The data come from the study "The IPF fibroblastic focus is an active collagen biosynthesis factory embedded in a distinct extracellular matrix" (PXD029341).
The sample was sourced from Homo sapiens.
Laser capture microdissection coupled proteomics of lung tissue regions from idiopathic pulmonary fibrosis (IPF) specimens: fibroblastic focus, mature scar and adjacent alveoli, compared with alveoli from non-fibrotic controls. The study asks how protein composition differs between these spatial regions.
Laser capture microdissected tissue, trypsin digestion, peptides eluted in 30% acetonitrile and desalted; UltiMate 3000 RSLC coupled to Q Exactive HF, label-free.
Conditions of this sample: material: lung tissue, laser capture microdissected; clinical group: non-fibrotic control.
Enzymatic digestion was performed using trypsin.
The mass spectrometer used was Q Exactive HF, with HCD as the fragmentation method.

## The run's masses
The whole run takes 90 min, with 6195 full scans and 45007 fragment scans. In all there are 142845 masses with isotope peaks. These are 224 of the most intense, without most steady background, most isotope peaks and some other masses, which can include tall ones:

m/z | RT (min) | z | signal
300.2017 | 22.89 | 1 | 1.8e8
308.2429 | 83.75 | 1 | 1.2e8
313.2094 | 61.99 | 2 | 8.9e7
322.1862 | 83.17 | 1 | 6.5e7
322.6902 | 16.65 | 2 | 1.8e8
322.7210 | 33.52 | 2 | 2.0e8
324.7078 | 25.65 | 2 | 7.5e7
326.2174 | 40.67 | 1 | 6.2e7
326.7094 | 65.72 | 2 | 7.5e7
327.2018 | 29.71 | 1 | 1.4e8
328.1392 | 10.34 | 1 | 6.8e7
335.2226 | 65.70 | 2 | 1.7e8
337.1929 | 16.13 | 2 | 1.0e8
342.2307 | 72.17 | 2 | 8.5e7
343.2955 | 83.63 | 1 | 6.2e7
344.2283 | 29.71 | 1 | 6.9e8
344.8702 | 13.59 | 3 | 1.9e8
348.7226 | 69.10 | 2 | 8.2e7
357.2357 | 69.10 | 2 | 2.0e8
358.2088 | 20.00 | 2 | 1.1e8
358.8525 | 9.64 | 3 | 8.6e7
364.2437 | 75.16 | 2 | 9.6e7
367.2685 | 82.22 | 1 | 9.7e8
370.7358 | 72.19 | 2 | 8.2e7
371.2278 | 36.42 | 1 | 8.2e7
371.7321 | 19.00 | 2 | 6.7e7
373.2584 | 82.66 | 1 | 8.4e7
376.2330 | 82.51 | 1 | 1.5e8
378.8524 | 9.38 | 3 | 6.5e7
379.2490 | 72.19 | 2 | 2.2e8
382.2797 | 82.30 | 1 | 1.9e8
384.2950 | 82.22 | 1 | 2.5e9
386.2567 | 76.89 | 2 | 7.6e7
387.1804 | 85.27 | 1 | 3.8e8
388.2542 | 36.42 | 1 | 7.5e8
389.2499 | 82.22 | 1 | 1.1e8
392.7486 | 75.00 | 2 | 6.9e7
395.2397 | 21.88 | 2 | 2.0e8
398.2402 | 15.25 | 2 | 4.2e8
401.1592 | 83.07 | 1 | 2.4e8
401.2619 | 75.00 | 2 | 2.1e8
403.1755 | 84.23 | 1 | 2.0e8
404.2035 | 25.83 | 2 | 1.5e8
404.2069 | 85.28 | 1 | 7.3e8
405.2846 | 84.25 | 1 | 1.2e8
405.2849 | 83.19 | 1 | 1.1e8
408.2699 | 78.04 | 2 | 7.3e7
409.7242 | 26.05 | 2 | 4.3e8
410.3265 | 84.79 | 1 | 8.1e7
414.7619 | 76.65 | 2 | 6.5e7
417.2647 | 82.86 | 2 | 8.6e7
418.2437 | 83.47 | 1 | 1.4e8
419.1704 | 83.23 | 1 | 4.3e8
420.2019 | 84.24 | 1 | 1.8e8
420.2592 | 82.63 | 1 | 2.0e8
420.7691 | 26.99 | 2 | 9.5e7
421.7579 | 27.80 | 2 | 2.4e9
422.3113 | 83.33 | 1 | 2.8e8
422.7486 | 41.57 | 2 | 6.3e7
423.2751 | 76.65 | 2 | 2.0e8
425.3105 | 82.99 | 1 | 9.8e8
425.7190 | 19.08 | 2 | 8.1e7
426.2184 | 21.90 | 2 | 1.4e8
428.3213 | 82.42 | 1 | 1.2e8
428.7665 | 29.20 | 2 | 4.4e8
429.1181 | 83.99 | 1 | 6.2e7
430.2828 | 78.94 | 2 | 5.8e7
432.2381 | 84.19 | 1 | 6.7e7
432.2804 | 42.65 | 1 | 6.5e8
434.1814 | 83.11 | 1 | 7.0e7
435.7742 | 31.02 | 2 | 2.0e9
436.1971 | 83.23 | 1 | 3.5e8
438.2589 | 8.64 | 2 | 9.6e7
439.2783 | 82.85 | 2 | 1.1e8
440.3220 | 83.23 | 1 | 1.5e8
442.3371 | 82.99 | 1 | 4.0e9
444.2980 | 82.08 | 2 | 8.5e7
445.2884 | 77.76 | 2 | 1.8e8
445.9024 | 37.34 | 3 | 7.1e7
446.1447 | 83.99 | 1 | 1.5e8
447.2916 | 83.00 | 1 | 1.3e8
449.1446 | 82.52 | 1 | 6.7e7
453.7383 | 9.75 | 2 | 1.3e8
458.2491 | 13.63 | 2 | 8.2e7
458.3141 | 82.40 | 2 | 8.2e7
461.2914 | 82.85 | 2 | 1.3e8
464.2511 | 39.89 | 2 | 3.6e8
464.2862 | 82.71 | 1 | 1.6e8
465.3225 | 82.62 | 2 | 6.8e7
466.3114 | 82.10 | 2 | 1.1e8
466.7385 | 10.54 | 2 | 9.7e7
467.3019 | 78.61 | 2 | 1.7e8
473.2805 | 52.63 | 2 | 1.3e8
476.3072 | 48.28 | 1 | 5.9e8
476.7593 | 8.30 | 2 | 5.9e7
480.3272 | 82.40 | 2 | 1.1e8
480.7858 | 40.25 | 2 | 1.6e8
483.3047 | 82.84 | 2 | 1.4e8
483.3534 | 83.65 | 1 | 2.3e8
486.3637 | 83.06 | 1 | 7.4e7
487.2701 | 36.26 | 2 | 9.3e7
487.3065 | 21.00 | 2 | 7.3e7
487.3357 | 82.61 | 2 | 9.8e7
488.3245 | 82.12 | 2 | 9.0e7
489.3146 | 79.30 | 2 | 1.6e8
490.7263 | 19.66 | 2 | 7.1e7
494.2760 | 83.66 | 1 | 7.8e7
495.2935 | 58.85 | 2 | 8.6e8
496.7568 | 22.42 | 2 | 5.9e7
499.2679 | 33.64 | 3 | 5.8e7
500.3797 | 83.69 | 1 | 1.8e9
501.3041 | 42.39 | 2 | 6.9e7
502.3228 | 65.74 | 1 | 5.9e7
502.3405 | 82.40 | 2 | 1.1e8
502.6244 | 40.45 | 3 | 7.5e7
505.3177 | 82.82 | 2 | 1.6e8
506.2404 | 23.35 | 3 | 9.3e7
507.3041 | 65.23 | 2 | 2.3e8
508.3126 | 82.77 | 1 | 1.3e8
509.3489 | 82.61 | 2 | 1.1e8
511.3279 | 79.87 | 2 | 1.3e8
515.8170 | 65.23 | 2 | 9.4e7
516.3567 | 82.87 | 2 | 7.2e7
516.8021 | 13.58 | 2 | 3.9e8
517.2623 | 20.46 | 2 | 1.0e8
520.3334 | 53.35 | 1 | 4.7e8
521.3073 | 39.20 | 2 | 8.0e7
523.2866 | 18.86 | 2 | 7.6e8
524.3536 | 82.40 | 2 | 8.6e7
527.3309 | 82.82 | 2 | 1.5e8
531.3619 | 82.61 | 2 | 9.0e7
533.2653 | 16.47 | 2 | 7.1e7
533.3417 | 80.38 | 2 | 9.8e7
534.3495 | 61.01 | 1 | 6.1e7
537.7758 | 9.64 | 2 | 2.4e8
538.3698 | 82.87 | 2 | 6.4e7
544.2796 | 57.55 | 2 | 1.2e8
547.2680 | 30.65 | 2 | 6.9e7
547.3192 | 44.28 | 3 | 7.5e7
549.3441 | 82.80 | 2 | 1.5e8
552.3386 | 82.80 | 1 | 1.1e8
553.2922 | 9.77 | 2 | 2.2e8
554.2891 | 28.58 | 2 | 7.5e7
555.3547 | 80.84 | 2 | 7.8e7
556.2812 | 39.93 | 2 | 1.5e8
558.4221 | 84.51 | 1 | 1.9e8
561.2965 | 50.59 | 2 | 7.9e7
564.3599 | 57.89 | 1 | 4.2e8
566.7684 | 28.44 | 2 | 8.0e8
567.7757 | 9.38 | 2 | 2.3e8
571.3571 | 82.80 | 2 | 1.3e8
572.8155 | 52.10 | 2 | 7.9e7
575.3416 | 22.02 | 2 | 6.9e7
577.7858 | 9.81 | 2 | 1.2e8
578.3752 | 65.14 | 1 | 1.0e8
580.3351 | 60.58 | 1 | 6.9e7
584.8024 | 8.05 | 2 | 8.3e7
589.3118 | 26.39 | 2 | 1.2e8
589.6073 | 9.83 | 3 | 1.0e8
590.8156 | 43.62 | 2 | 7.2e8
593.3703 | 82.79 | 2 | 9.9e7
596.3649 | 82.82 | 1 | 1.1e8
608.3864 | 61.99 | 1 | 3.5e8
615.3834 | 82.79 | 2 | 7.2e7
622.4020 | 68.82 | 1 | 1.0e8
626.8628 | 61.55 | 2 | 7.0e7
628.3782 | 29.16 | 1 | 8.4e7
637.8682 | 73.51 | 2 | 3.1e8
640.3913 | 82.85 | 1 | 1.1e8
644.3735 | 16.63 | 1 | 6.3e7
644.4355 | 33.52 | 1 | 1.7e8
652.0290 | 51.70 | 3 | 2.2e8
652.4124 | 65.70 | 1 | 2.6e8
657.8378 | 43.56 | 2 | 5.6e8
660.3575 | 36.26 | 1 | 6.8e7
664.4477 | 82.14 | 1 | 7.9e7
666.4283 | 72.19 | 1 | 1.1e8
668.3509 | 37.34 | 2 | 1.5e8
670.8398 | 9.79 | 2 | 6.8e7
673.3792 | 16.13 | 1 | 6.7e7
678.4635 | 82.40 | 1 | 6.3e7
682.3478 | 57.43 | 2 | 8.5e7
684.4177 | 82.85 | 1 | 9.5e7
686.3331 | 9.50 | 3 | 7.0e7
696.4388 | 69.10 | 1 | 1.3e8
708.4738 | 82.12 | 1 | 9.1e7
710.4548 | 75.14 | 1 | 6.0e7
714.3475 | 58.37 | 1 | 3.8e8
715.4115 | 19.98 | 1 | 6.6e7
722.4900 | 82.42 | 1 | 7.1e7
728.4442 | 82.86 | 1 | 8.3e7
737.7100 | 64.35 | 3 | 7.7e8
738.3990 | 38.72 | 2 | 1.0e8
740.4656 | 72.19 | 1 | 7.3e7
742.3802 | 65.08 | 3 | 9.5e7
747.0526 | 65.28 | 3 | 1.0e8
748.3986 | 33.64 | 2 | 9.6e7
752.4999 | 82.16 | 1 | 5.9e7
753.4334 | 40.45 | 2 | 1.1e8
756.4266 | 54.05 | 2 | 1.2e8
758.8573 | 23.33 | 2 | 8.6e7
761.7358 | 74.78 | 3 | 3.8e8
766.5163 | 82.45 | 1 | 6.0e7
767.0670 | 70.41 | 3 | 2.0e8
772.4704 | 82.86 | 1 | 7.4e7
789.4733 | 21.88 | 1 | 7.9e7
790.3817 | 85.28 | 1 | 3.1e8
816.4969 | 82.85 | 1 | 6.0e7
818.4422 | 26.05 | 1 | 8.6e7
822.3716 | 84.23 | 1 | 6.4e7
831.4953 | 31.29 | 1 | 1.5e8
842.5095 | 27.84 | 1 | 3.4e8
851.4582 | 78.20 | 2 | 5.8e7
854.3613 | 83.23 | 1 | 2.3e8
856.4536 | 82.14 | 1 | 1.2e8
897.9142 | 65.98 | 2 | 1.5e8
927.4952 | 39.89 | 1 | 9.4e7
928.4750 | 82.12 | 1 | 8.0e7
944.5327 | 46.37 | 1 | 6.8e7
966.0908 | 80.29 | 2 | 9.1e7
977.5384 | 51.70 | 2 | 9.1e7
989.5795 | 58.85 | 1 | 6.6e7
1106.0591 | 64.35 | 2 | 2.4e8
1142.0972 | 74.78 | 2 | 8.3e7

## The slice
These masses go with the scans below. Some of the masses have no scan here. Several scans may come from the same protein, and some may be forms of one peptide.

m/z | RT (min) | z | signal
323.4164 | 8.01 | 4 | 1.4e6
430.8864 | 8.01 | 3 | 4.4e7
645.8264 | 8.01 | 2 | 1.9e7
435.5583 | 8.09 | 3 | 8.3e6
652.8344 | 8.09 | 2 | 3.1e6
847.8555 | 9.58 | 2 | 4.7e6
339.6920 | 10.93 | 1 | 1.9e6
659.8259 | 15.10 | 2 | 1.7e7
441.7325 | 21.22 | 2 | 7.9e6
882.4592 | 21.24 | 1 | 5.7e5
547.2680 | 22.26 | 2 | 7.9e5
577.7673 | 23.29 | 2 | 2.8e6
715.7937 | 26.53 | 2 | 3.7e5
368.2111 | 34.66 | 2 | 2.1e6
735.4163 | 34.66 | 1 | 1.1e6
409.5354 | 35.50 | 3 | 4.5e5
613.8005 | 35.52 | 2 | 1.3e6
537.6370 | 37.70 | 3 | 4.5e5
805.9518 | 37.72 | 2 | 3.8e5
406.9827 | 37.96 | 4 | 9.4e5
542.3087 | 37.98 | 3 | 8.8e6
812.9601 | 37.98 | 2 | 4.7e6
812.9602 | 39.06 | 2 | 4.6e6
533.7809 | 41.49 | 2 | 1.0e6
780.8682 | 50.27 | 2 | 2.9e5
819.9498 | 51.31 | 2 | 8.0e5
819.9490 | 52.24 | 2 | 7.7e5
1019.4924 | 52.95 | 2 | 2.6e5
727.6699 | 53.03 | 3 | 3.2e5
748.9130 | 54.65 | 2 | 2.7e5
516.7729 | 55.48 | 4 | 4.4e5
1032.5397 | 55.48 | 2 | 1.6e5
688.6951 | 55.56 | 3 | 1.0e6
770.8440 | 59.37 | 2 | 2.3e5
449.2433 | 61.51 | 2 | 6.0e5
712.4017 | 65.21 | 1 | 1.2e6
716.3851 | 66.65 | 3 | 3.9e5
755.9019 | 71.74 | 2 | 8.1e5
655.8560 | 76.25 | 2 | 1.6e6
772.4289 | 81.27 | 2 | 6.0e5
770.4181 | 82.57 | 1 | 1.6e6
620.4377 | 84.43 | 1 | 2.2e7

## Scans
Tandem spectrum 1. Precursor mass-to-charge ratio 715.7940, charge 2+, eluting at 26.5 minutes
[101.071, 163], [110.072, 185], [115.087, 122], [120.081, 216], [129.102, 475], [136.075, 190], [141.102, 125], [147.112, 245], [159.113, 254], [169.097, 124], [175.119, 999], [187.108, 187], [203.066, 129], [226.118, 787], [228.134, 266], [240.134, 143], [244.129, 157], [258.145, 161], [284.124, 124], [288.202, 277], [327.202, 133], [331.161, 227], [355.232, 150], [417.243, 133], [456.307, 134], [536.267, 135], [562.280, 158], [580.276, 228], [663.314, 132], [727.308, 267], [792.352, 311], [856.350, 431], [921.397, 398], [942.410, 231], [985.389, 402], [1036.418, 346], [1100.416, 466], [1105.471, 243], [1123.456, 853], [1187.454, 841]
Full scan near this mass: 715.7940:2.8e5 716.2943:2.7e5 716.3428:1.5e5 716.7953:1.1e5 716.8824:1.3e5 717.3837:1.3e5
Proposed peptide: GSVSDEEM(+15.99)M(+31.99)ELR, highly likely, 90%
From: Plastin-2 (LCP1, P13796)
Fragment assignments: y1 at 175.119, y9-CH4SO at 1123.456, y9 at 1187.454, b3-H2O at 226.118, y8 at 1100.416, y6 at 856.350, y7 at 985.389, y7-CH4SO at 921.397, y8-CH4SO at 1036.418, y6-CH4SO at 792.352, y2 at 288.202, y5 at 727.308, int(SV-CO) at 159.113, y4 at 580.276, b4 at 331.161, int(SV) at 187.108, b3 at 244.129, y3 at 417.243, y5-CH4SO at 663.314, int(SD) at 203.066, int(SV-H2O) at 169.097

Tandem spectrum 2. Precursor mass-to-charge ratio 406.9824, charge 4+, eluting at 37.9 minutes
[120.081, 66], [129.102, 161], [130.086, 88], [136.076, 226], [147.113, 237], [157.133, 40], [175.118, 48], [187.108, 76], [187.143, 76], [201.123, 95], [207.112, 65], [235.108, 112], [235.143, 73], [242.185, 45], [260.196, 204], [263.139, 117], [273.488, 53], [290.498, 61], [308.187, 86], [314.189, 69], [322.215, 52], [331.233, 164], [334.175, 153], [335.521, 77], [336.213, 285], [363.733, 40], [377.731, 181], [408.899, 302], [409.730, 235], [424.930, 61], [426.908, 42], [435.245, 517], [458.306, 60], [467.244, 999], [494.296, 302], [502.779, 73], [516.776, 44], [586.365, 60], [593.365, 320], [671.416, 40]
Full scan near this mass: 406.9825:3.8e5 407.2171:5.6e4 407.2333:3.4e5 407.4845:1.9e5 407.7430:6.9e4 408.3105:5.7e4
Proposed peptide: RK(+14.02)TVTAM(+15.99)DVVYALK, highly likely, 85%; or R(+14.02)KTVTAM(+15.99)DVVYALK, less likely, 5%
These differ only in where the modification sits.
From: Histone H4 (H4C1, P62805)
Fragment assignments, assuming the first: b8²⁺ at 467.244, y5 at 593.365, y4 at 494.296, b6²⁺ at 336.213, y1 at 147.113, b7²⁺ at 409.730, imm Y at 136.076, y2 at 260.196, y3 at 331.233, y1-H2O at 129.102, int(VYA) at 334.175, int(VY) at 263.139, int(YA) at 235.108, int(TV) at 201.123, y1-NH3 at 130.086, int(VY-CO) at 235.143, int(YA-CO) at 207.112, b7³⁺ at 273.488, y2-H2O at 242.185, b9²⁺ at 516.776, b6 at 671.416

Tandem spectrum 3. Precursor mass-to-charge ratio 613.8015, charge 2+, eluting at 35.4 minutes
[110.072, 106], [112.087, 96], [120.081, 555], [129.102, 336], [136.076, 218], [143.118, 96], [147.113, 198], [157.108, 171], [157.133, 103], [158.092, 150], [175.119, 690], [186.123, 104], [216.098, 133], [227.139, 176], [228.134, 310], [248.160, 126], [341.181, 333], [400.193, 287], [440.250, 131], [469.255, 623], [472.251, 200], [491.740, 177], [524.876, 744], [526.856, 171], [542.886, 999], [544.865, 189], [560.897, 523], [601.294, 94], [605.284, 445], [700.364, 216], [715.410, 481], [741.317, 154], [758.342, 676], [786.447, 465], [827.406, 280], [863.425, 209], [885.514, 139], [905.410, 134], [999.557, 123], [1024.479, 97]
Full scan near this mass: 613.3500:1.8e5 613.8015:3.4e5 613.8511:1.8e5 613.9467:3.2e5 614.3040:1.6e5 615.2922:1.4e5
Proposed peptide: RQDGSVDFFR, highly likely, 90%
From: Ficolin-3 (FCN3, O75636)
Fragment assignments: y1 at 175.119, b7 at 758.342, y3 at 469.255, imm F at 120.081, p-NH3²⁺ at 605.284, b3 at 400.193, y7 at 827.406, y1-H2O at 157.108, b7-NH3 at 741.317, y1-NH3 at 158.092, b8 at 905.410, imm R-NH3 at 112.087

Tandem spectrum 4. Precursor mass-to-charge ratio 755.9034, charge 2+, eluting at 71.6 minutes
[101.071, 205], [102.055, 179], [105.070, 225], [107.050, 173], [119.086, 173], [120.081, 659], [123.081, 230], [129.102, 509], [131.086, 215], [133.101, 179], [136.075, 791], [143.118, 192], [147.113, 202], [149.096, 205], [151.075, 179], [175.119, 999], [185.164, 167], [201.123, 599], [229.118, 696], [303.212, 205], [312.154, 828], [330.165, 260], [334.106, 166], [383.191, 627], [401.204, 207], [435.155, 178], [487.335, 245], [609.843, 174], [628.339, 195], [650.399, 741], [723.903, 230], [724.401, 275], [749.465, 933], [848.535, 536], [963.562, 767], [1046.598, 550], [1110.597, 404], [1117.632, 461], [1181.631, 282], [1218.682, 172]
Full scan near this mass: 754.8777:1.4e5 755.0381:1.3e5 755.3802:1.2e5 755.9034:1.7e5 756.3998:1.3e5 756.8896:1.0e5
Proposed peptide: (+27.99)-TVTAM(+15.99)DVVYALKR, highly likely, 85%
From: Histone H4 (H4C1, P62805)
Fragment assignments: y1 at 175.119, y6 at 749.465, b3-H2O at 312.154, imm Y at 136.075, y8 at 963.562, y5 at 650.399, b2 at 229.118, b4-H2O at 383.191, a2 at 201.123, y9-CH4SO at 1046.598, y7 at 848.535, y10-CH4SO at 1117.632, y9 at 1110.597, y10 at 1181.631, p-CH4SO²⁺ isotope at 724.401, b3 at 330.165, y4 at 487.335, p-CH4SO²⁺ at 723.903, b4 at 401.204, y2 at 303.212, a1 at 102.055, int(TAM(+15.99)D) at 435.155, y11-CH4SO at 1218.682, int(AM(+15.99)D) at 334.106

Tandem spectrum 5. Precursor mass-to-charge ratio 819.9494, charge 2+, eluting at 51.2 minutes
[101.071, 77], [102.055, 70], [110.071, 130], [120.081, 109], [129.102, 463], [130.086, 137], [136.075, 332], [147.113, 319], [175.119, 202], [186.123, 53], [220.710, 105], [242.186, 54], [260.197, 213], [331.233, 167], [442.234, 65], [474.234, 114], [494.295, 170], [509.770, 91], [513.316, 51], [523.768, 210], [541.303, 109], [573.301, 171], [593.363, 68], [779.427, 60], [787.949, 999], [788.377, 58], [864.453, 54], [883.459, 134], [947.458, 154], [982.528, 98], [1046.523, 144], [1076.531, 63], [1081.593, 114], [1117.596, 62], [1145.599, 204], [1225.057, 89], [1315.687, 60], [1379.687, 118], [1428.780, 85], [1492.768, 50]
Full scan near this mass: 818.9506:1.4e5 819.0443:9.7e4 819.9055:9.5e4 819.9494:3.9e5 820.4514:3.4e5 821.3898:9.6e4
Against scan 2, the neutral mass is about 13.98 Da heavier. Shared peaks include that scan's y1, y2, y3, y4 and y5. Moved by the same mass, divided by the ion's charge: that scan's b8²⁺ to 474.234, b9²⁺ to 523.768.
Proposed peptide: RK(+27.99)TVTAM(+15.99)DVVYALK, more likely than not, 70%; or (+27.99)-RKTVTAM(+15.99)DVVYALK, less likely, 10%
These differ only in where the modification sits.
From: Histone H4 (H4C1, P62805), if the peptide is right
Fragment assignments, assuming the first: p-CH4SO²⁺ at 787.949, y1-H2O at 129.102, imm Y at 136.075, y1 at 147.113, y2 at 260.197, b9²⁺ at 523.768, b10 at 1145.599, b10²⁺ at 573.301, y4 at 494.295, y3 at 331.233, b8 at 947.458, b9 at 1046.523, y1-NH3 at 130.086, b8-CH4SO at 883.459, b12 at 1379.687, b8²⁺ at 474.234, b10-CH4SO at 1081.593, b9-CH4SO at 982.528, b13-CH4SO at 1428.780, y5 at 593.363, a10 at 1117.596, y2-H2O at 242.186, b4 at 513.316, b13 at 1492.768

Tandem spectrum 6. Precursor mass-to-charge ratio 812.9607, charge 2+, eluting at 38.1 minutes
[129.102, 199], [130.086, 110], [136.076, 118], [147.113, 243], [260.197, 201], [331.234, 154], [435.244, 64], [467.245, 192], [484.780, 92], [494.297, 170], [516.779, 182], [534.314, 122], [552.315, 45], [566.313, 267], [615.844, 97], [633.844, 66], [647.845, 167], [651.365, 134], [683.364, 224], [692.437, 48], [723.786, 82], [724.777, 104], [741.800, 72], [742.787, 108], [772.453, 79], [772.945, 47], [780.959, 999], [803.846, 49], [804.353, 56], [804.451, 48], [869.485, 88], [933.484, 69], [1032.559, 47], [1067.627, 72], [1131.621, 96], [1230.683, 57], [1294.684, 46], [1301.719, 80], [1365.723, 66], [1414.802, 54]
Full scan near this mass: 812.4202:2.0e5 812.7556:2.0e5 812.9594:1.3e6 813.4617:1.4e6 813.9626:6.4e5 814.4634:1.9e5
Proposed peptide: RK(+14.02)TVTAM(+15.99)DVVYALK, less likely, 25%; or RKTVTAM(+15.99)D(+14.02)VVYALK, less likely, 10%
These differ only in where the modification sits.
From: Histone H4 (H4C1, P62805), if the peptide is right
Fragment assignments, assuming the first: p-CH4SO²⁺ at 780.959, b10²⁺ at 566.313, y1 at 147.113, b12²⁺ at 683.364, y2 at 260.197, y1-H2O at 129.102, b8²⁺ at 467.245, b9²⁺ at 516.779, y4 at 494.297, b11²⁺ at 647.845, y3 at 331.234, imm Y at 136.076, y1-NH3 at 130.086, b10 at 1131.621, b8-CH4SO at 869.485, b12-CH4SO at 1301.719, b10-CH4SO at 1067.627, b8 at 933.484, b12 at 1365.723, b11-CH4SO at 1230.683, b13-CH4SO at 1414.802, p-NH3²⁺ at 804.451, y6 at 692.437, b9 at 1032.559, b11 at 1294.684

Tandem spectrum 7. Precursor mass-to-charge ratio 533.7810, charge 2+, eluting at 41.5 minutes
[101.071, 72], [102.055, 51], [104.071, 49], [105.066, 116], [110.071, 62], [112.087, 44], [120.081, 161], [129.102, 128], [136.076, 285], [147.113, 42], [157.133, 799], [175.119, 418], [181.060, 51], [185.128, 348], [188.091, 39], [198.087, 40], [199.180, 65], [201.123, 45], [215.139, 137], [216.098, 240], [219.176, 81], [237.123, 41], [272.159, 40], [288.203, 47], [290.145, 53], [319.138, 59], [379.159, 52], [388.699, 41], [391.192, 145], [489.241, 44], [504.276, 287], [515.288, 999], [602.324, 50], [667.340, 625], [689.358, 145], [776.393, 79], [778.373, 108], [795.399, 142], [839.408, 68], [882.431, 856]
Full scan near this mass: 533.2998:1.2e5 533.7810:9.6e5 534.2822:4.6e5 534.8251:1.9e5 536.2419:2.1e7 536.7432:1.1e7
Proposed peptide: ALSQYLTDR, almost certain, 99%
From: Perforin-1 (PRF1, P14222)
Fragment assignments: y7 at 882.431, a2 at 157.133, y5 at 667.340, y1 at 175.119, b2 at 185.128, y4 at 504.276, imm Y at 136.076, int(SQ) at 216.098, y3 at 391.192, y6 at 795.399, int(LT) at 215.139, y6-NH3 at 778.373, imm Q at 101.071, y2 at 290.145, int(SQY) at 379.159, int(LS) at 201.123, imm R-NH3 at 112.087, int(SQ-H2O) at 198.087, b3 at 272.159

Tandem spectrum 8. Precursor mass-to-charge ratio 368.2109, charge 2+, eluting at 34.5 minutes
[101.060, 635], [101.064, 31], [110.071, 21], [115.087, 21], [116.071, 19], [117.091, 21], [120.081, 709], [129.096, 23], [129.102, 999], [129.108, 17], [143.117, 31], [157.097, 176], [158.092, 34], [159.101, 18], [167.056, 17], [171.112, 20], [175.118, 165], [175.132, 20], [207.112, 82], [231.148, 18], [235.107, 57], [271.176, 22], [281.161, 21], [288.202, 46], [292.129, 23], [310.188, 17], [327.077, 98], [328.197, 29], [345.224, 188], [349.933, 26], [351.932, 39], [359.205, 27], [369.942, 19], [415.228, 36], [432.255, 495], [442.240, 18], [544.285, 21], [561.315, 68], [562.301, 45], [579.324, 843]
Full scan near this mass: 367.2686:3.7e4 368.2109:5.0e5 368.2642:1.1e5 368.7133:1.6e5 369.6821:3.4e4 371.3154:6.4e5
Proposed peptide: GVFSGLR, almost certain, 99%
From: Biglycan (BGN, P21810) (or a close relative)
Fragment assignments: a2 at 129.102, y5 at 579.324, imm F at 120.081, y4 at 432.255, y3 at 345.224, b2 at 157.097, y1 at 175.118, int(FS-CO) at 207.112, y5-H2O at 561.315, int(FS) at 235.107, y2 at 288.202, y5-NH3 at 562.301, y4-NH3 at 415.228, y1-NH3 at 158.092, int(GL-CO) at 143.117, y3-NH3 at 328.197, p-H2O²⁺ at 359.205, int(FSG) at 292.129, y2-NH3 at 271.176, y5-H2O²⁺ at 281.161, int(GL) at 171.112

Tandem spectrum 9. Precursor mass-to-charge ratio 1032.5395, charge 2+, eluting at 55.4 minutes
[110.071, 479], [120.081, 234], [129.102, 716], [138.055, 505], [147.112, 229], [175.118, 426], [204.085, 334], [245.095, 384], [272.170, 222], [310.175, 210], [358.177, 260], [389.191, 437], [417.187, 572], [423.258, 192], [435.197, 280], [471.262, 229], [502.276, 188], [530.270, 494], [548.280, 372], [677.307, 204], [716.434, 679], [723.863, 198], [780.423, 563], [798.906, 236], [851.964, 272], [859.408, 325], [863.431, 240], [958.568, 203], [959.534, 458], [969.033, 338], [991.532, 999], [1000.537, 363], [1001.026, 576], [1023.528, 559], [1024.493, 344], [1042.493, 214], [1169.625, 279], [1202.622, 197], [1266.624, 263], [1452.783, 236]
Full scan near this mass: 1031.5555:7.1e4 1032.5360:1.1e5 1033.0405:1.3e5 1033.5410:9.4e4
Proposed peptide: EPAHLM(+15.99)SLFGGKPM(+15.99)IIYK, highly likely, 90%
From: Gelsolin (GSN, P06396)
Fragment assignments: y1-H2O at 129.102, y6-CH4SO at 716.434, b4-H2O at 417.187, y6 at 780.423, p-H2O²⁺ at 1023.528, b5-H2O at 530.270, imm H at 110.071, b5 at 548.280, p-CH4SO²⁺ at 1000.537, b9-H2O at 1024.493, b4 at 435.197, y10 at 1169.625, b12-H2O at 1266.624, int(PM(+15.99)I) at 358.177, y13-CH4SO at 1452.783, imm F at 120.081, int(PM(+15.99)II) at 471.262, y1 at 147.112, b9 at 1042.493, y2 at 310.175, b6-H2O at 677.307, y9-CH4SO at 958.568, y3 at 423.258

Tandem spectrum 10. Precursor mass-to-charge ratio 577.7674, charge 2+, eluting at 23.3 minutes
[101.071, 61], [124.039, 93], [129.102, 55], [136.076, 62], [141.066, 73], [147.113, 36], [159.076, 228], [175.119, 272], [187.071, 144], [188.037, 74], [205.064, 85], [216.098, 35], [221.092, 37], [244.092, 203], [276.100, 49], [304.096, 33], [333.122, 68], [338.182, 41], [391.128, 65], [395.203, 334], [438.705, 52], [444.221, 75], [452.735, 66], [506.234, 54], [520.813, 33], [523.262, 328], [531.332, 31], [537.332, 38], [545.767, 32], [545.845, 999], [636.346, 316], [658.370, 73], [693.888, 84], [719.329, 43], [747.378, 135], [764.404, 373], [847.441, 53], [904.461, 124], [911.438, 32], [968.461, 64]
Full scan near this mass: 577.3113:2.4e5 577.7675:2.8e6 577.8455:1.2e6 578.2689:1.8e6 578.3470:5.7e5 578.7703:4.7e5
Proposed peptide: DAGM(+15.99)QLQGYR, almost certain, 99%
From: Aspartate aminotransferase, mitochondrial (GOT2, P00505)
Fragment assignments: y6 at 764.404, y3 at 395.203, y4 at 523.262, y5 at 636.346, y1 at 175.119, a2 at 159.076, b3 at 244.092, b2 at 187.071, y6-NH3 at 747.378, y8-CH4SO at 904.461, int(GM(+15.99)) at 205.064, int(GM(+15.99)Q) at 333.122, b4 at 391.128, y8 at 968.461, imm Y at 136.076, imm Q at 101.071, y4-NH3 at 506.234, y7-CH4SO at 847.441, int(M(+15.99)Q) at 276.100, y2 at 338.182, int(GY) at 221.092, a3 at 216.098, y7 at 911.438, p-CH4SO²⁺ at 545.767

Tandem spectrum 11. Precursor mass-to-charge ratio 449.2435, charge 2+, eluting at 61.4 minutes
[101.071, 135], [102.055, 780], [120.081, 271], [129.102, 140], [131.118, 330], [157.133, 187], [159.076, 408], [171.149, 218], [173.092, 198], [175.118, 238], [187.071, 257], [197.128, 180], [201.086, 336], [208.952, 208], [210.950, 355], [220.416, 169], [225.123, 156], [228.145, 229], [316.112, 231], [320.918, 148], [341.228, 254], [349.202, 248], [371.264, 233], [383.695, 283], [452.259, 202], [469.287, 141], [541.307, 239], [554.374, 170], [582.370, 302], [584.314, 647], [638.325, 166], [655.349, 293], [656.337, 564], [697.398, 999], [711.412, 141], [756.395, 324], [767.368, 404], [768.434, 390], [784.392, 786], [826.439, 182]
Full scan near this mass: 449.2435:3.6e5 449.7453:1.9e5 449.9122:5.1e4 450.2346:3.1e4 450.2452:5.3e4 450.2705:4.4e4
Proposed peptide: unknown

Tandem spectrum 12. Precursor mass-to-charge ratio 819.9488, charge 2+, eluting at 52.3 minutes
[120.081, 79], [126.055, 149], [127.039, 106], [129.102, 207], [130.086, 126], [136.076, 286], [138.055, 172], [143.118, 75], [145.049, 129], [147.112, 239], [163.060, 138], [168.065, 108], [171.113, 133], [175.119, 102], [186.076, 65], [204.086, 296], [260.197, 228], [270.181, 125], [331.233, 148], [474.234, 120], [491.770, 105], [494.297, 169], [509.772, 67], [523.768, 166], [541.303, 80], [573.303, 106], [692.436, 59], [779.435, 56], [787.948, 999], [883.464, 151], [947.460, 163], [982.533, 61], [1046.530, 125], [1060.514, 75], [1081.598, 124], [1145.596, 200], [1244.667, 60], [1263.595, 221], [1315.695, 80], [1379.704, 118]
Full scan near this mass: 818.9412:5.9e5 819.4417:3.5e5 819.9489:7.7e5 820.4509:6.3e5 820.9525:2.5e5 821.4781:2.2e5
Proposed peptide: RK(+27.99)TVTAM(+15.99)DVVYALK, less likely, 25%; or (+27.99)-RKTVTAM(+15.99)DVVYALK, less likely, 5%
These differ only in where the modification sits.
From: Histone H4 (H4C1, P62805), if the peptide is right
Fragment assignments, assuming the first: p-CH4SO²⁺ at 787.948, imm Y at 136.076, y1 at 147.112, y2 at 260.197, y1-H2O at 129.102, b10 at 1145.596, y4 at 494.297, b9²⁺ at 523.768, b8 at 947.460, b8-CH4SO at 883.464, y3 at 331.233, y1-NH3 at 130.086, b9 at 1046.530, b10-CH4SO at 1081.598, b8²⁺ at 474.234, b12 at 1379.704, b10²⁺ at 573.303, b12-CH4SO at 1315.695, b9-CH4SO at 982.533, b11-CH4SO at 1244.667, y6 at 692.436

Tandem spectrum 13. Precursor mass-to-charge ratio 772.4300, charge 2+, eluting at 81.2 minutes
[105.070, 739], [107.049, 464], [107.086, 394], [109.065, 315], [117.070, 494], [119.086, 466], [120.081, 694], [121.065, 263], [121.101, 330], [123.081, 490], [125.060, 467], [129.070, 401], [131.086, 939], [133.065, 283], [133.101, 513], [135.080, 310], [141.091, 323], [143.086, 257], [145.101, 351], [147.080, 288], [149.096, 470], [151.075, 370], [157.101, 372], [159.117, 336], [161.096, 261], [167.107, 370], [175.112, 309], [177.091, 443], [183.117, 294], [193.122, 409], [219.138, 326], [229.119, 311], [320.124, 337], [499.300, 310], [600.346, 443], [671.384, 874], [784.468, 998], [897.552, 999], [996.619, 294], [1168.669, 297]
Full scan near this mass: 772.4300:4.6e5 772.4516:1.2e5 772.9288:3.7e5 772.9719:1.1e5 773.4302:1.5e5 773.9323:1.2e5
Proposed peptide: LDFGDVLLATGGPLR, almost certain, 99%
From: Perforin-1 (PRF1, P14222)
Fragment assignments: y9 at 897.552, y8 at 784.468, y7 at 671.384, imm F at 120.081, y6 at 600.346, int(DFG) at 320.124, b2 at 229.119, y5 at 499.300, y12 at 1168.669, y10 at 996.619

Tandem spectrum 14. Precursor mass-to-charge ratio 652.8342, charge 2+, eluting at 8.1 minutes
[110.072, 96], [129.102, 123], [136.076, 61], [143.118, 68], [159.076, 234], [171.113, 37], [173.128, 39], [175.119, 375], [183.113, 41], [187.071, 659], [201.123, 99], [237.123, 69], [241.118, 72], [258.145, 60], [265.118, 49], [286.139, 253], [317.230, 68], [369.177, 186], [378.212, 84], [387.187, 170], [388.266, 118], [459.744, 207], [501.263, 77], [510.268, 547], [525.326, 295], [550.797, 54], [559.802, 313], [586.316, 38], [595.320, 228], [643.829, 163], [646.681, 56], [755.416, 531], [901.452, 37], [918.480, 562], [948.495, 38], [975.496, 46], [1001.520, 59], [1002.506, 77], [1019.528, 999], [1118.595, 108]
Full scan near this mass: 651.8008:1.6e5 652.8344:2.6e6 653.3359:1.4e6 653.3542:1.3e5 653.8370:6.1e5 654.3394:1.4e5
Proposed peptide: DAVTYTEHAK(+14.02)R, highly likely, 90%
From: Histone H4 (H4C1, P62805)
Fragment assignments: y8 at 1019.528, b2 at 187.071, y7 at 918.480, y8²⁺ at 510.268, y6 at 755.416, y1 at 175.119, y9²⁺ at 559.802, y4 at 525.326, b3 at 286.139, a2 at 159.076, y10²⁺ at 595.320, y7²⁺ at 459.744, b4-H2O at 369.177, b4 at 387.187, p-H2O²⁺ at 643.829, y3 at 388.266, y9 at 1118.595, int(VT) at 201.123, imm H at 110.072, y6²⁺ at 378.212, y8-NH3 at 1002.506, y8-H2O²⁺ at 501.263, int(TY-CO) at 237.123, y2 at 317.230, int(AV-CO) at 143.118, imm Y at 136.076, a3 at 258.145, y8-H2O at 1001.520, y9-H2O²⁺ at 550.797, int(TY) at 265.118, int(VT-H2O) at 183.113, int(VT-CO) at 173.128, y10-H2O²⁺ at 586.316, y7-NH3 at 901.452, int(AV) at 171.113

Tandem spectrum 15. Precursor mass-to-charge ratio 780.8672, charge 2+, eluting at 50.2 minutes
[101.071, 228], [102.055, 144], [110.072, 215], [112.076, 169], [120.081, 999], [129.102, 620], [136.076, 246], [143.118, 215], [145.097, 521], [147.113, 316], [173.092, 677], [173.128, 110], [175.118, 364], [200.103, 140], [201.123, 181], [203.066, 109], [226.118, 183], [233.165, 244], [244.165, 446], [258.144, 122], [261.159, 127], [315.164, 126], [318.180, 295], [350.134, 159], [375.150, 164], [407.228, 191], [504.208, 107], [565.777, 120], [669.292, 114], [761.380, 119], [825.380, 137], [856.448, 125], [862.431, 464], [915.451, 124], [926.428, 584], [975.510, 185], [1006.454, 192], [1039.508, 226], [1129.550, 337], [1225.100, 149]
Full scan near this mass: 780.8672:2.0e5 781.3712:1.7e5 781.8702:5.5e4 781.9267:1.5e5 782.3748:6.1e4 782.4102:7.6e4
Proposed peptide: TASDFITK(+27.99)M(+15.99)DYPK, highly likely, 90%
From: Gelsolin (GSN, P06396)
Fragment assignments: imm F at 120.081, b2 at 173.092, y1-H2O at 129.102, y7 at 926.428, a2 at 145.097, y7-CH4SO at 862.431, y2 at 244.165, y1 at 147.113, imm Y at 136.076, int(FI-CO) at 233.165, y8 at 1039.508, y3 at 407.228, y8-CH4SO at 975.510, b4 at 375.150, int(SDF) at 350.134, y6 at 825.380, int(FI) at 261.159, int(TK(+27.99)) at 258.144, y6-CH4SO at 761.380, y5 at 669.292, int(SD) at 203.066, b5-H2O at 504.208

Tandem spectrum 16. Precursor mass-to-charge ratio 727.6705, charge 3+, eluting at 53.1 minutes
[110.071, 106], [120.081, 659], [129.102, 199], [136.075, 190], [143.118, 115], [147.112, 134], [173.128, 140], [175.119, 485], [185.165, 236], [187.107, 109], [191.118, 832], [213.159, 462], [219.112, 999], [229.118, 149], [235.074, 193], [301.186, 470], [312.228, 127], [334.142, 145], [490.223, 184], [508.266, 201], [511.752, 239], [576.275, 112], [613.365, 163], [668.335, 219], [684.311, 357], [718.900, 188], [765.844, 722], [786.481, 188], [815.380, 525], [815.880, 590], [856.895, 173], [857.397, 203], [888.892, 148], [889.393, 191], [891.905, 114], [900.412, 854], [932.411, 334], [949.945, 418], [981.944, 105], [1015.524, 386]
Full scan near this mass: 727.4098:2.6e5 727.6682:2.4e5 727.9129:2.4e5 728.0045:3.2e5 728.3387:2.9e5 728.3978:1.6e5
Proposed peptide: AFVSM(+15.99)VYSEEGAEDRTFAR, almost certain, 99%
From: Structural maintenance of chromosomes protein 1A (SMC1A, Q14683)
Fragment assignments: b2 at 219.112, y16-CH4SO²⁺ at 900.412, a2 at 191.118, y13²⁺ at 765.844, imm F at 120.081, y14²⁺ isotope at 815.880, y14²⁺ at 815.380, y1 at 175.119, y17-CH4SO²⁺ at 949.945, y12²⁺ at 684.311, y16²⁺ at 932.411, y9²⁺ at 511.752, y15-CH4SO²⁺ isotope at 857.397, int(SM(+15.99)) at 235.074, y15²⁺ isotope at 889.393, imm Y at 136.075, y15-CH4SO²⁺ at 856.895, y15²⁺ at 888.892, int(VSM(+15.99)) at 334.142, y10²⁺ at 576.275, int(VS) at 187.107, y17²⁺ at 981.944

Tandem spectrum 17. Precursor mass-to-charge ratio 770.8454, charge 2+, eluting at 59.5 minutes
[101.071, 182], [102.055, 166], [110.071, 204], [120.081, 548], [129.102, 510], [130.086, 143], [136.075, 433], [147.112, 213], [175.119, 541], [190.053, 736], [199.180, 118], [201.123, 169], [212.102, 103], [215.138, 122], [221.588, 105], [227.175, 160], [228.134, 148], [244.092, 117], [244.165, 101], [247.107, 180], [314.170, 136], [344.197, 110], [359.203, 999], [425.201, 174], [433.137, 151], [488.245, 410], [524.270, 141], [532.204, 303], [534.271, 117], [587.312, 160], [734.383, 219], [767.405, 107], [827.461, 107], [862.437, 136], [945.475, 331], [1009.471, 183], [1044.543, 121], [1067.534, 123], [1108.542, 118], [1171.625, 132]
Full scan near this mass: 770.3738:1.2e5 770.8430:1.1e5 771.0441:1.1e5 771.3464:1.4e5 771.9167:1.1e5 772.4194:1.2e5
Proposed peptide: (+42.01)-M(+15.99)DQVM(+15.99)QFVEPSR, almost certain, 99%
From: Protein transport protein Sec61 subunit gamma (SEC61G, P60059)
Fragment assignments: y3 at 359.203, b1 at 190.053, imm F at 120.081, y1 at 175.119, y4 at 488.245, y8-CH4SO at 945.475, b4 at 532.204, y6 at 734.383, y8 at 1009.471, imm Q at 101.071, imm E at 102.055, y5 at 587.312, b3 at 433.137, int(QV) at 228.134, y7 at 862.437, y9-CH4SO at 1044.543, y9 at 1108.542, int(DQ) at 244.092

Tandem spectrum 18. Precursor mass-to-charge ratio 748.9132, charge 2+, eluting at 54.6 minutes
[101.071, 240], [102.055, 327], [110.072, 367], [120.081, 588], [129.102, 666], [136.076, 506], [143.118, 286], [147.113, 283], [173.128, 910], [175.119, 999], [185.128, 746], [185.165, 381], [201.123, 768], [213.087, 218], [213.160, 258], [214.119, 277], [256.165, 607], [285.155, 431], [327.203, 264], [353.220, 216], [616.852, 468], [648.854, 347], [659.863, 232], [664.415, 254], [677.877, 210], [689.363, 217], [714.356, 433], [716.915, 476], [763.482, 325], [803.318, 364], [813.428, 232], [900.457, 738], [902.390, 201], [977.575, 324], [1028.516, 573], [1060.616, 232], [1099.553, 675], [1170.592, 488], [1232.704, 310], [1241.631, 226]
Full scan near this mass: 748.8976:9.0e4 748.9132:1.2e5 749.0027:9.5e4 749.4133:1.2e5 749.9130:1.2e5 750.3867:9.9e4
Proposed peptide: TVTAM(+15.99)DVVYALK(+14.02)R, less likely, 35%
From: Histone H4 (H4C1, P62805), if the peptide is right
Fragment assignments: y1 at 175.119, a2 at 173.128, b2 at 201.123, imm Y at 136.076, p-CH4SO²⁺ at 716.915, y11-CH4SO²⁺ at 616.852, y11²⁺ at 648.854, y6 at 763.482, y8 at 977.575, y11-CH4SO at 1232.704, y5 at 664.415, y9-CH4SO at 1060.616

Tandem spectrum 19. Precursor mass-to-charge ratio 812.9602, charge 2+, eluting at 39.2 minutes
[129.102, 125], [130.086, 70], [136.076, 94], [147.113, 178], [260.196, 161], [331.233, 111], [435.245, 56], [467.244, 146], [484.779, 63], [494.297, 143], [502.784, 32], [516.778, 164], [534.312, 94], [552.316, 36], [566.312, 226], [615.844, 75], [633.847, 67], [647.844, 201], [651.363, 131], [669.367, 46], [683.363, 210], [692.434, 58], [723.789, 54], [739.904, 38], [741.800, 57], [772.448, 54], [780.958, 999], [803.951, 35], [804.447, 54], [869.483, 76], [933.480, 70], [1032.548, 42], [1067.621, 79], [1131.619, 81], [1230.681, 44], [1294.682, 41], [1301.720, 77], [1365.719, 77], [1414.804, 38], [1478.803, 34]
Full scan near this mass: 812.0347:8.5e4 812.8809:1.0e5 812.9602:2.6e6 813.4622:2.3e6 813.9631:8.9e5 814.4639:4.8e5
Proposed peptide: RK(+14.02)TVTAM(+15.99)DVVYALK, less likely, 20%; or RKTVTAM(+15.99)D(+14.02)VVYALK, less likely, 15%
These differ only in where the modification sits.
From: Histone H4 (H4C1, P62805), if the peptide is right
Fragment assignments, assuming the first: p-CH4SO²⁺ at 780.958, b10²⁺ at 566.312, b12²⁺ at 683.363, b11²⁺ at 647.844, y1 at 147.113, b9²⁺ at 516.778, y2 at 260.196, b8²⁺ at 467.244, y4 at 494.297, y1-H2O at 129.102, y3 at 331.233, imm Y at 136.076, b10 at 1131.619, b10-CH4SO at 1067.621, b12-CH4SO at 1301.720, b12 at 1365.719, b8-CH4SO at 869.483, y1-NH3 at 130.086, b8 at 933.480, y6 at 692.434, p-NH3²⁺ at 804.447, b11-CH4SO at 1230.681, b9 at 1032.548, b11 at 1294.682, b13-CH4SO at 1414.804, b13²⁺ at 739.904, p-H2O²⁺ at 803.951, b13 at 1478.803

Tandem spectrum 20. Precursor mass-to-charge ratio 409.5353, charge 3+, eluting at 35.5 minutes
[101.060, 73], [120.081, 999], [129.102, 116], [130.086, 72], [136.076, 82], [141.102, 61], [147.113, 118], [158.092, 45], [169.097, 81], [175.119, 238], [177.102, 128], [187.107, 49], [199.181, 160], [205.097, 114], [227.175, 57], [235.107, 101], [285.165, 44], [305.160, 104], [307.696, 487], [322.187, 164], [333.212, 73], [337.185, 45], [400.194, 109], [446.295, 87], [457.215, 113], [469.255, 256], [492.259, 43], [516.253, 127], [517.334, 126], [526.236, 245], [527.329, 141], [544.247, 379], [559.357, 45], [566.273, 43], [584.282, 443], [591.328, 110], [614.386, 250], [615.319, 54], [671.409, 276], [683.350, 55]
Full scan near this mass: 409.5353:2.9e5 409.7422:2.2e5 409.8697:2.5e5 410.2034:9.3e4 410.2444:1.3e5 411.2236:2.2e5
The same neutral mass as scan 3, in a different charge state and at about the same time. The peaks in common include that scan's b3, y1 and y3.
Proposed peptide: RQDGSVDFFR, almost certain, 99%
From: Ficolin-3 (FCN3, O75636)
Fragment assignments: imm F at 120.081, y4 at 584.282, b5 at 544.247, y3 at 469.255, b5-H2O at 526.236, y1 at 175.119, y2 at 322.187, a5 at 516.253, b4 at 457.215, b3 at 400.194, y2-NH3 at 305.160, int(SV-H2O) at 169.097, y5 at 683.350, int(SV) at 187.107, y1-NH3 at 158.092, b2 at 285.165, y4-H2O at 566.273

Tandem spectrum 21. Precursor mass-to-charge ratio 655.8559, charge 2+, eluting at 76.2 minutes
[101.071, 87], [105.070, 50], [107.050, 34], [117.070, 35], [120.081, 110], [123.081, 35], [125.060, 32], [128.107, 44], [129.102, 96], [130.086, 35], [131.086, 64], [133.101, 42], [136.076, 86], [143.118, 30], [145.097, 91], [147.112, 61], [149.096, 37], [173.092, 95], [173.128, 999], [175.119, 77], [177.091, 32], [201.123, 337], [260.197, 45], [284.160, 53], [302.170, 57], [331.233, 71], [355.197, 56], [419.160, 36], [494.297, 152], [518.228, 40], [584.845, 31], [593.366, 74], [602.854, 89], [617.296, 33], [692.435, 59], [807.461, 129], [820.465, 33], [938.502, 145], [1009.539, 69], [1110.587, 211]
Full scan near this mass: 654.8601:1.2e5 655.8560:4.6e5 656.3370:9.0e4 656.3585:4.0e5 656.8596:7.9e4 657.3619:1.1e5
Relative to scan 2, this peptide measures about 314.20 Da lighter. Shared peaks include scan 2's y1, y2, y3, y4 and y5.
Proposed peptide: TVTAMDVVYALK, almost certain, 99%
From: Histone H4 (H4C1, P62805)
Fragment assignments: a2 at 173.128, b2 at 201.123, y10 at 1110.587, y4 at 494.297, y8 at 938.502, y7 at 807.461, y1-H2O at 129.102, int(TA) at 173.092, int(TA-CO) at 145.097, imm Y at 136.076, y5 at 593.366, y3 at 331.233, y9 at 1009.539, y1 at 147.112, y6 at 692.435, b3 at 302.170, b4-H2O at 355.197, b3-H2O at 284.160, y2 at 260.197, int(TAMD) at 419.160, y1-NH3 at 130.086

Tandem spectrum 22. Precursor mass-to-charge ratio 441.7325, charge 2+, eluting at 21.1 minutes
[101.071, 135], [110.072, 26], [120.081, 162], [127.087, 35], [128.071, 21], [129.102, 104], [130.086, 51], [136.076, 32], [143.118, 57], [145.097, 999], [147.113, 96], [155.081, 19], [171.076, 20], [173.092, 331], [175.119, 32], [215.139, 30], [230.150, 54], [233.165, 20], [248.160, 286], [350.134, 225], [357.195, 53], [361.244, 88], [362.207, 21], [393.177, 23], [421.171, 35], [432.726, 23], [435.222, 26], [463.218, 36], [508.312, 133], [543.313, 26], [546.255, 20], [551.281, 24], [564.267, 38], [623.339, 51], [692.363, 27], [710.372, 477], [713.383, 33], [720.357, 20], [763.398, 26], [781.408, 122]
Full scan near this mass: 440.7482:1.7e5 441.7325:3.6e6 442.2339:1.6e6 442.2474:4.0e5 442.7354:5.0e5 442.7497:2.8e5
Against scan 15, this peptide measures about 678.27 Da lighter. The peaks in common include that scan's b2 and y1. Shifted by that mass: scan 15's y7 to 248.160 (y2 here), y8 to 361.244 (y3 here).
Proposed peptide: TASDFITK, almost certain, 99%
From: Gelsolin (GSN, P06396)
Fragment assignments: a2 at 145.097, y6 at 710.372, b2 at 173.092, y2 at 248.160, int(SDF) at 350.134, imm F at 120.081, y4 at 508.312, y7 at 781.408, y1-H2O at 129.102, y1 at 147.113, y3 at 361.244, y2-H2O at 230.150, y1-NH3 at 130.086, y5 at 623.339, int(SDFI) at 463.218, int(ASDF) at 421.171, int(IT) at 215.139, y6-H2O at 692.363, y7-H2O at 763.398, p-H2O²⁺ at 432.726, int(FIT) at 362.207, b2-H2O at 155.081

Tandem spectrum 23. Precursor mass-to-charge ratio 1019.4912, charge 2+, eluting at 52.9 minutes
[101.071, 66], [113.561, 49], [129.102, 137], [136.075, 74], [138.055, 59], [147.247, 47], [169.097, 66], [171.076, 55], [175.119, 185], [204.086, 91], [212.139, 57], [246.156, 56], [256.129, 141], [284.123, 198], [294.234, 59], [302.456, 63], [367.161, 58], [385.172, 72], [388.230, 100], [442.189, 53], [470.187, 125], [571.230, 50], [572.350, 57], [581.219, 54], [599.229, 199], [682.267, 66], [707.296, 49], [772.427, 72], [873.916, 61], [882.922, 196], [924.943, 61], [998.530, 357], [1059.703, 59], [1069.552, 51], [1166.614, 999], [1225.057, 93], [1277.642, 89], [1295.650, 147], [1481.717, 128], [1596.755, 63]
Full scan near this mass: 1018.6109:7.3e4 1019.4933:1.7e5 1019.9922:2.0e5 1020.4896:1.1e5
Proposed peptide: ATTPADGEEPAPEAEALAAAR, almost certain, 99%
From: EKC/KEOPS complex subunit TP53RK (TP53RK, Q96S44)
Fragment assignments: y12 at 1166.614, y10 at 998.530, int(PADGEE) at 599.229, int(PAD) at 284.123, y18²⁺ at 882.922, y1 at 175.119, y13 at 1295.650, b3-H2O at 256.129, y15 at 1481.717, int(PADGE) at 470.187, y4 at 388.230, y13-H2O at 1277.642, y8 at 772.427, int(TPAD) at 385.172, int(PA) at 169.097, y16 at 1596.755, y19-NH3²⁺ at 924.943, y18-H2O²⁺ at 873.916, y6 at 572.350, y2 at 246.156, y11 at 1069.552

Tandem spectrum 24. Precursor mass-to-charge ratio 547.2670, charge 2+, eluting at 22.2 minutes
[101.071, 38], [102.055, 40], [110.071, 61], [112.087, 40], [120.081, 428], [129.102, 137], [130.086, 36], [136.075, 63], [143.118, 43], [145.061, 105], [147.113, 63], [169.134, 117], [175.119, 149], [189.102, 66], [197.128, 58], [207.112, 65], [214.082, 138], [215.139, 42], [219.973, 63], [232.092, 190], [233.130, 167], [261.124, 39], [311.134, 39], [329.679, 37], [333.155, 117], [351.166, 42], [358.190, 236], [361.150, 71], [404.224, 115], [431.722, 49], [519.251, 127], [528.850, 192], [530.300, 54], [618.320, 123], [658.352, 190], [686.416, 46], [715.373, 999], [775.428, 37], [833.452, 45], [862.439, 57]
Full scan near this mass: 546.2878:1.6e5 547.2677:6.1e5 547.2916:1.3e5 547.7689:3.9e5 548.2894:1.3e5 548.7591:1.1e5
Proposed peptide: SGSFPVDTQR, almost certain, 99%
From: Perforin-1 (PRF1, P14222)
Fragment assignments: y6 at 715.373, imm F at 120.081, y6²⁺ at 358.190, b3 at 232.092, y1 at 175.119, b3-H2O at 214.082, y4 at 519.251, y5 at 618.320, int(PV-CO) at 169.134, y3 at 404.224, b2 at 145.061, b4-H2O at 361.150, int(PV) at 197.128, y7 at 862.439, y7²⁺ at 431.722, imm R-NH3 at 112.087, imm Q at 101.071

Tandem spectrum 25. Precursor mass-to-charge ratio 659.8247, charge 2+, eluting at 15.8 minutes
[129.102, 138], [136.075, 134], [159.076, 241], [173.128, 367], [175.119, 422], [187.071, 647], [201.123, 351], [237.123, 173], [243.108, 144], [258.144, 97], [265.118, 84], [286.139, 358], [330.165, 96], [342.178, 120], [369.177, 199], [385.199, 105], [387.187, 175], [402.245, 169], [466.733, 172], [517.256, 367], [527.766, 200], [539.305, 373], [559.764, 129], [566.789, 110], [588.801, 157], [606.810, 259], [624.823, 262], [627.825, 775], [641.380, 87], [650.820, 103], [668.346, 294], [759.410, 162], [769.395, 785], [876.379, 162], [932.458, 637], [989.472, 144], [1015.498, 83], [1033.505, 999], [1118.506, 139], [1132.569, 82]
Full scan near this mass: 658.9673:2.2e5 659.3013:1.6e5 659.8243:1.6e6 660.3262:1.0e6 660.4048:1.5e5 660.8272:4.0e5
Against scan 14, the neutral mass is about 13.98 Da heavier. Shared peaks include scan 14's b2, b3, b4 and y1. Shifted by that mass, divided by the ion's charge: that scan's y3 to 402.245, y4 to 539.305, y6 to 769.395, y6²⁺ to 385.199, y7 to 932.458.
Proposed peptide: DAVTYTEHAK(+27.99)R, highly likely, 90%
From: Histone H4 (H4C1, P62805)
Fragment assignments: y8 at 1033.505, y6 at 769.395, b2 at 187.071, y7 at 932.458, y1 at 175.119, y4 at 539.305, int(VT-CO) at 173.128, y8²⁺ at 517.256, b3 at 286.139, int(VT) at 201.123, y5 at 668.346, a2 at 159.076, b4-H2O at 369.177, b4 at 387.187, int(TY-CO) at 237.123, y7²⁺ at 466.733, y3 at 402.245, imm Y at 136.075, y9²⁺ at 566.789, y6²⁺ at 385.199, p-H2O²⁺ at 650.820, a3 at 258.144, int(TY) at 265.118, y8-H2O at 1015.498, y9 at 1132.569

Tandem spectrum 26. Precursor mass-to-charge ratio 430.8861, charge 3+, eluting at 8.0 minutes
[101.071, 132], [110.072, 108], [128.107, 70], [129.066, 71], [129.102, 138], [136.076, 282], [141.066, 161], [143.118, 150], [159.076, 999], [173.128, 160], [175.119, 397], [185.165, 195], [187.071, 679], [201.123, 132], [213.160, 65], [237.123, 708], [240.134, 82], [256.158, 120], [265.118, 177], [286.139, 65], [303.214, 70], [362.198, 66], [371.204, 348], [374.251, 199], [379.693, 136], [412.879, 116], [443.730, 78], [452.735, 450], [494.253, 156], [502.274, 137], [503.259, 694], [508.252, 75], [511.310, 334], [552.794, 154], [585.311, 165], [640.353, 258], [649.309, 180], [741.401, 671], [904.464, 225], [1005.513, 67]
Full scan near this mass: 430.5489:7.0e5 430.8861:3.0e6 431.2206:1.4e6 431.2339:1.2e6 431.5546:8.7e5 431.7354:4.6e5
Relative to scan 14, the neutral mass is about 14.02 Da lighter. Shared peaks include that scan's b2, b3 and y1. Moved by the same mass, divided by the ion's charge: that scan's y2 to 303.214, y3 to 374.251, y4 to 511.310, y6 to 741.401, y6²⁺ to 371.204.
Proposed peptide: DAVTYTEHAKR, almost certain, 99%
From: Histone H4 (H4C1, P62805)
Fragment assignments: a2 at 159.076, int(TY-CO) at 237.123, y8²⁺ at 503.259, b2 at 187.071, y6 at 741.401, y7²⁺ at 452.735, y1 at 175.119, y6²⁺ at 371.204, y4 at 511.310, imm Y at 136.076, y5 at 640.353, y7 at 904.464, y3 at 374.251, int(TY) at 265.118, int(VT-CO) at 173.128, y8-H2O²⁺ at 494.253, y9²⁺ at 552.794, int(VT) at 201.123, y4²⁺ at 256.158, imm H at 110.072, y7-H2O²⁺ at 443.730, y2 at 303.214, y8 at 1005.513, y6-H2O²⁺ at 362.198, b3 at 286.139

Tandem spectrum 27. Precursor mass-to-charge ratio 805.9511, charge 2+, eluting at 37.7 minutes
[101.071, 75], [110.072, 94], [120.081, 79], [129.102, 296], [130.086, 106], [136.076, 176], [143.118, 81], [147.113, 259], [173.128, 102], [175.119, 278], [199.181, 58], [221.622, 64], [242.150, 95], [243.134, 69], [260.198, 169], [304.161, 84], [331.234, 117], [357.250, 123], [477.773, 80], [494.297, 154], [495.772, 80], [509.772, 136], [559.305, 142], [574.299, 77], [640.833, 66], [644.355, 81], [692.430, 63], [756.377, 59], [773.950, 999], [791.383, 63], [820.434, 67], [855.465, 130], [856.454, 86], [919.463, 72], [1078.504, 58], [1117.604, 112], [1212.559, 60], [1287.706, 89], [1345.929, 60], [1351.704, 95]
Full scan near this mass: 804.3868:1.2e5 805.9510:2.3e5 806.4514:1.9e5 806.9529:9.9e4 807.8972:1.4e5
Relative to scan 2, the neutral mass is about 14.01 Da lighter. The peaks in common include scan 2's y1, y2, y3 and y4. Moved by the same mass, divided by the ion's charge: scan 2's b9²⁺ to 509.772.
Proposed peptide: RKTVTAM(+15.99)DVVYALK, highly likely, 90%
From: Histone H4 (H4C1, P62805)
Fragment assignments: p-CH4SO²⁺ at 773.950, y1-H2O at 129.102, y1 at 147.113, imm Y at 136.076, y2 at 260.198, y4 at 494.297, b10²⁺ at 559.305, b9²⁺ at 509.772, b8-CH4SO at 855.465, y3 at 331.234, b10 at 1117.604, y1-NH3 at 130.086, b12 at 1351.704, b12-CH4SO at 1287.706, b8 at 919.463, b11²⁺ at 640.833, y6 at 692.430

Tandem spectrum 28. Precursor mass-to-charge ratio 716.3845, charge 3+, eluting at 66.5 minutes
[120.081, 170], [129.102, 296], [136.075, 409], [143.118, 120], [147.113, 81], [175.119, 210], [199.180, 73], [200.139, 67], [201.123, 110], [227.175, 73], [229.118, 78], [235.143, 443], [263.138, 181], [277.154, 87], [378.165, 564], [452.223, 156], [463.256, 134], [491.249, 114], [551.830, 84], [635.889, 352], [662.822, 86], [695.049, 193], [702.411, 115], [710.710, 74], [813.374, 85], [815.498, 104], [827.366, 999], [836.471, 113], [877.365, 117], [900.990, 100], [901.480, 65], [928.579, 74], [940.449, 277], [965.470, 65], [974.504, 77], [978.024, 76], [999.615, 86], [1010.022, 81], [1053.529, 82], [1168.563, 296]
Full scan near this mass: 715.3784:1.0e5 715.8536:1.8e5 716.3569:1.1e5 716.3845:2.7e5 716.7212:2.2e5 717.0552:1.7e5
Proposed peptide: KAM(+15.99)EGAGTDEK(+14.02)ALIEILATR, more likely than not, 75%; or KAM(+15.99)EGAGTDE(+14.02)KALIEILATR, less likely, 15%
These differ only in where the modification sits.
From: Annexin A6 (ANXA6, P08133)
Fragment assignments, assuming the first: y11²⁺ at 635.889, y1 at 175.119, p-CH4SO³⁺ at 695.049, b9 at 877.365, y6 at 702.411, y16²⁺ at 836.471, y7 at 815.498, y9 at 999.615, b9-CH4SO at 813.374, y19²⁺ at 1010.022, y18²⁺ at 974.504, y19-CH4SO²⁺ at 978.024, y8 at 928.579, p-NH3³⁺ at 710.710, b2 at 200.139

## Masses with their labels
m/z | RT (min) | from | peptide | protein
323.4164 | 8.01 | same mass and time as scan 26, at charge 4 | DAVTYTEHAKR | H4C1
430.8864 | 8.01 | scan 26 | DAVTYTEHAKR | H4C1
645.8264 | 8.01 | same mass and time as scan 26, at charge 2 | DAVTYTEHAKR | H4C1
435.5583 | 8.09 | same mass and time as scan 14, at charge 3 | DAVTYTEHAK(+14.02)R | H4C1
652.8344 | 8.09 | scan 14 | DAVTYTEHAK(+14.02)R | H4C1
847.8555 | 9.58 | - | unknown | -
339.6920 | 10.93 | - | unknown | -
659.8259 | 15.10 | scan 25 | DAVTYTEHAK(+27.99)R | H4C1
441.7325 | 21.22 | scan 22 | TASDFITK | GSN
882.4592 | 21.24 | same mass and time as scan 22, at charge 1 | TASDFITK | GSN
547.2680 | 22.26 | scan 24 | SGSFPVDTQR | PRF1
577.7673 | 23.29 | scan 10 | DAGM(+15.99)QLQGYR | GOT2
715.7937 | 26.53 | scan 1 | GSVSDEEM(+15.99)M(+31.99)ELR | LCP1
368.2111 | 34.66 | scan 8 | GVFSGLR | BGN (or a close relative)
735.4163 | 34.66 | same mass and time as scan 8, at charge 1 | GVFSGLR | BGN (or a close relative)
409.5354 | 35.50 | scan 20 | RQDGSVDFFR | FCN3
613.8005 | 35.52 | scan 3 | RQDGSVDFFR | FCN3
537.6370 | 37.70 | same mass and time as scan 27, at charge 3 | RKTVTAM(+15.99)DVVYALK | H4C1
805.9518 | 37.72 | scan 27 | RKTVTAM(+15.99)DVVYALK | H4C1
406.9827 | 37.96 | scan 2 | RK(+14.02)TVTAM(+15.99)DVVYALK (site uncertain) | H4C1
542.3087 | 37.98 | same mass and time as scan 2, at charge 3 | RK(+14.02)TVTAM(+15.99)DVVYALK (site uncertain) | H4C1
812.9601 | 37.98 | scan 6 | RK(+14.02)TVTAM(+15.99)DVVYALK (only a guess) | H4C1, if the peptide is right
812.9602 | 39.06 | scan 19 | RK(+14.02)TVTAM(+15.99)DVVYALK (only a guess) | H4C1, if the peptide is right
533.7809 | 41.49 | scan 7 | ALSQYLTDR | PRF1
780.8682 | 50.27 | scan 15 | TASDFITK(+27.99)M(+15.99)DYPK | GSN
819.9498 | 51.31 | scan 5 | RK(+27.99)TVTAM(+15.99)DVVYALK (uncertain) | H4C1, if the peptide is right
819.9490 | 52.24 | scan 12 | RK(+27.99)TVTAM(+15.99)DVVYALK (only a guess) | H4C1, if the peptide is right
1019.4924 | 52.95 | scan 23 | ATTPADGEEPAPEAEALAAAR | TP53RK
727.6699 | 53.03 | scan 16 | AFVSM(+15.99)VYSEEGAEDRTFAR | SMC1A
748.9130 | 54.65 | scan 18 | TVTAM(+15.99)DVVYALK(+14.02)R (only a guess) | H4C1, if the peptide is right
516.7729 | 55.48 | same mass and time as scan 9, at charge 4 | EPAHLM(+15.99)SLFGGKPM(+15.99)IIYK | GSN
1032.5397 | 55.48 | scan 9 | EPAHLM(+15.99)SLFGGKPM(+15.99)IIYK | GSN
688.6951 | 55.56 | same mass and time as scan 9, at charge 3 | EPAHLM(+15.99)SLFGGKPM(+15.99)IIYK | GSN
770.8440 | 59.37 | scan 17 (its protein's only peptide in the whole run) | (+42.01)-M(+15.99)DQVM(+15.99)QFVEPSR | SEC61G (rests on one peptide)
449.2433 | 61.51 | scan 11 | unknown | -
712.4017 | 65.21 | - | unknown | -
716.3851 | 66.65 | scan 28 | KAM(+15.99)EGAGTDEK(+14.02)ALIEILATR (site uncertain) | ANXA6
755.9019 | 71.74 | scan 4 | (+27.99)-TVTAM(+15.99)DVVYALKR | H4C1
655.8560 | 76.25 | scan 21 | TVTAMDVVYALK | H4C1
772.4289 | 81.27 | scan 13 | LDFGDVLLATGGPLR | PRF1
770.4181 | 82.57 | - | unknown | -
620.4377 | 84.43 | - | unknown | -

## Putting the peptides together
- Scans 2, 4, 14, 21, 25, 26 and 27: 4 peptides of Histone H4 (H4C1, P62805). These scans cover residues 69-93 of its 103 residues. Scans 5, 6, 12, 18 and 19 may belong here too.
- Scans 7, 13 and 24: 3 peptides of Perforin-1 (PRF1, P14222). These scans cover residues 56-65, 363-371 and 465-479 of its 555 residues.
- Scans 9, 15 and 22: 3 peptides of Gelsolin (GSN, P06396). These scans cover residues 361-373 and 531-548 of its 782 residues.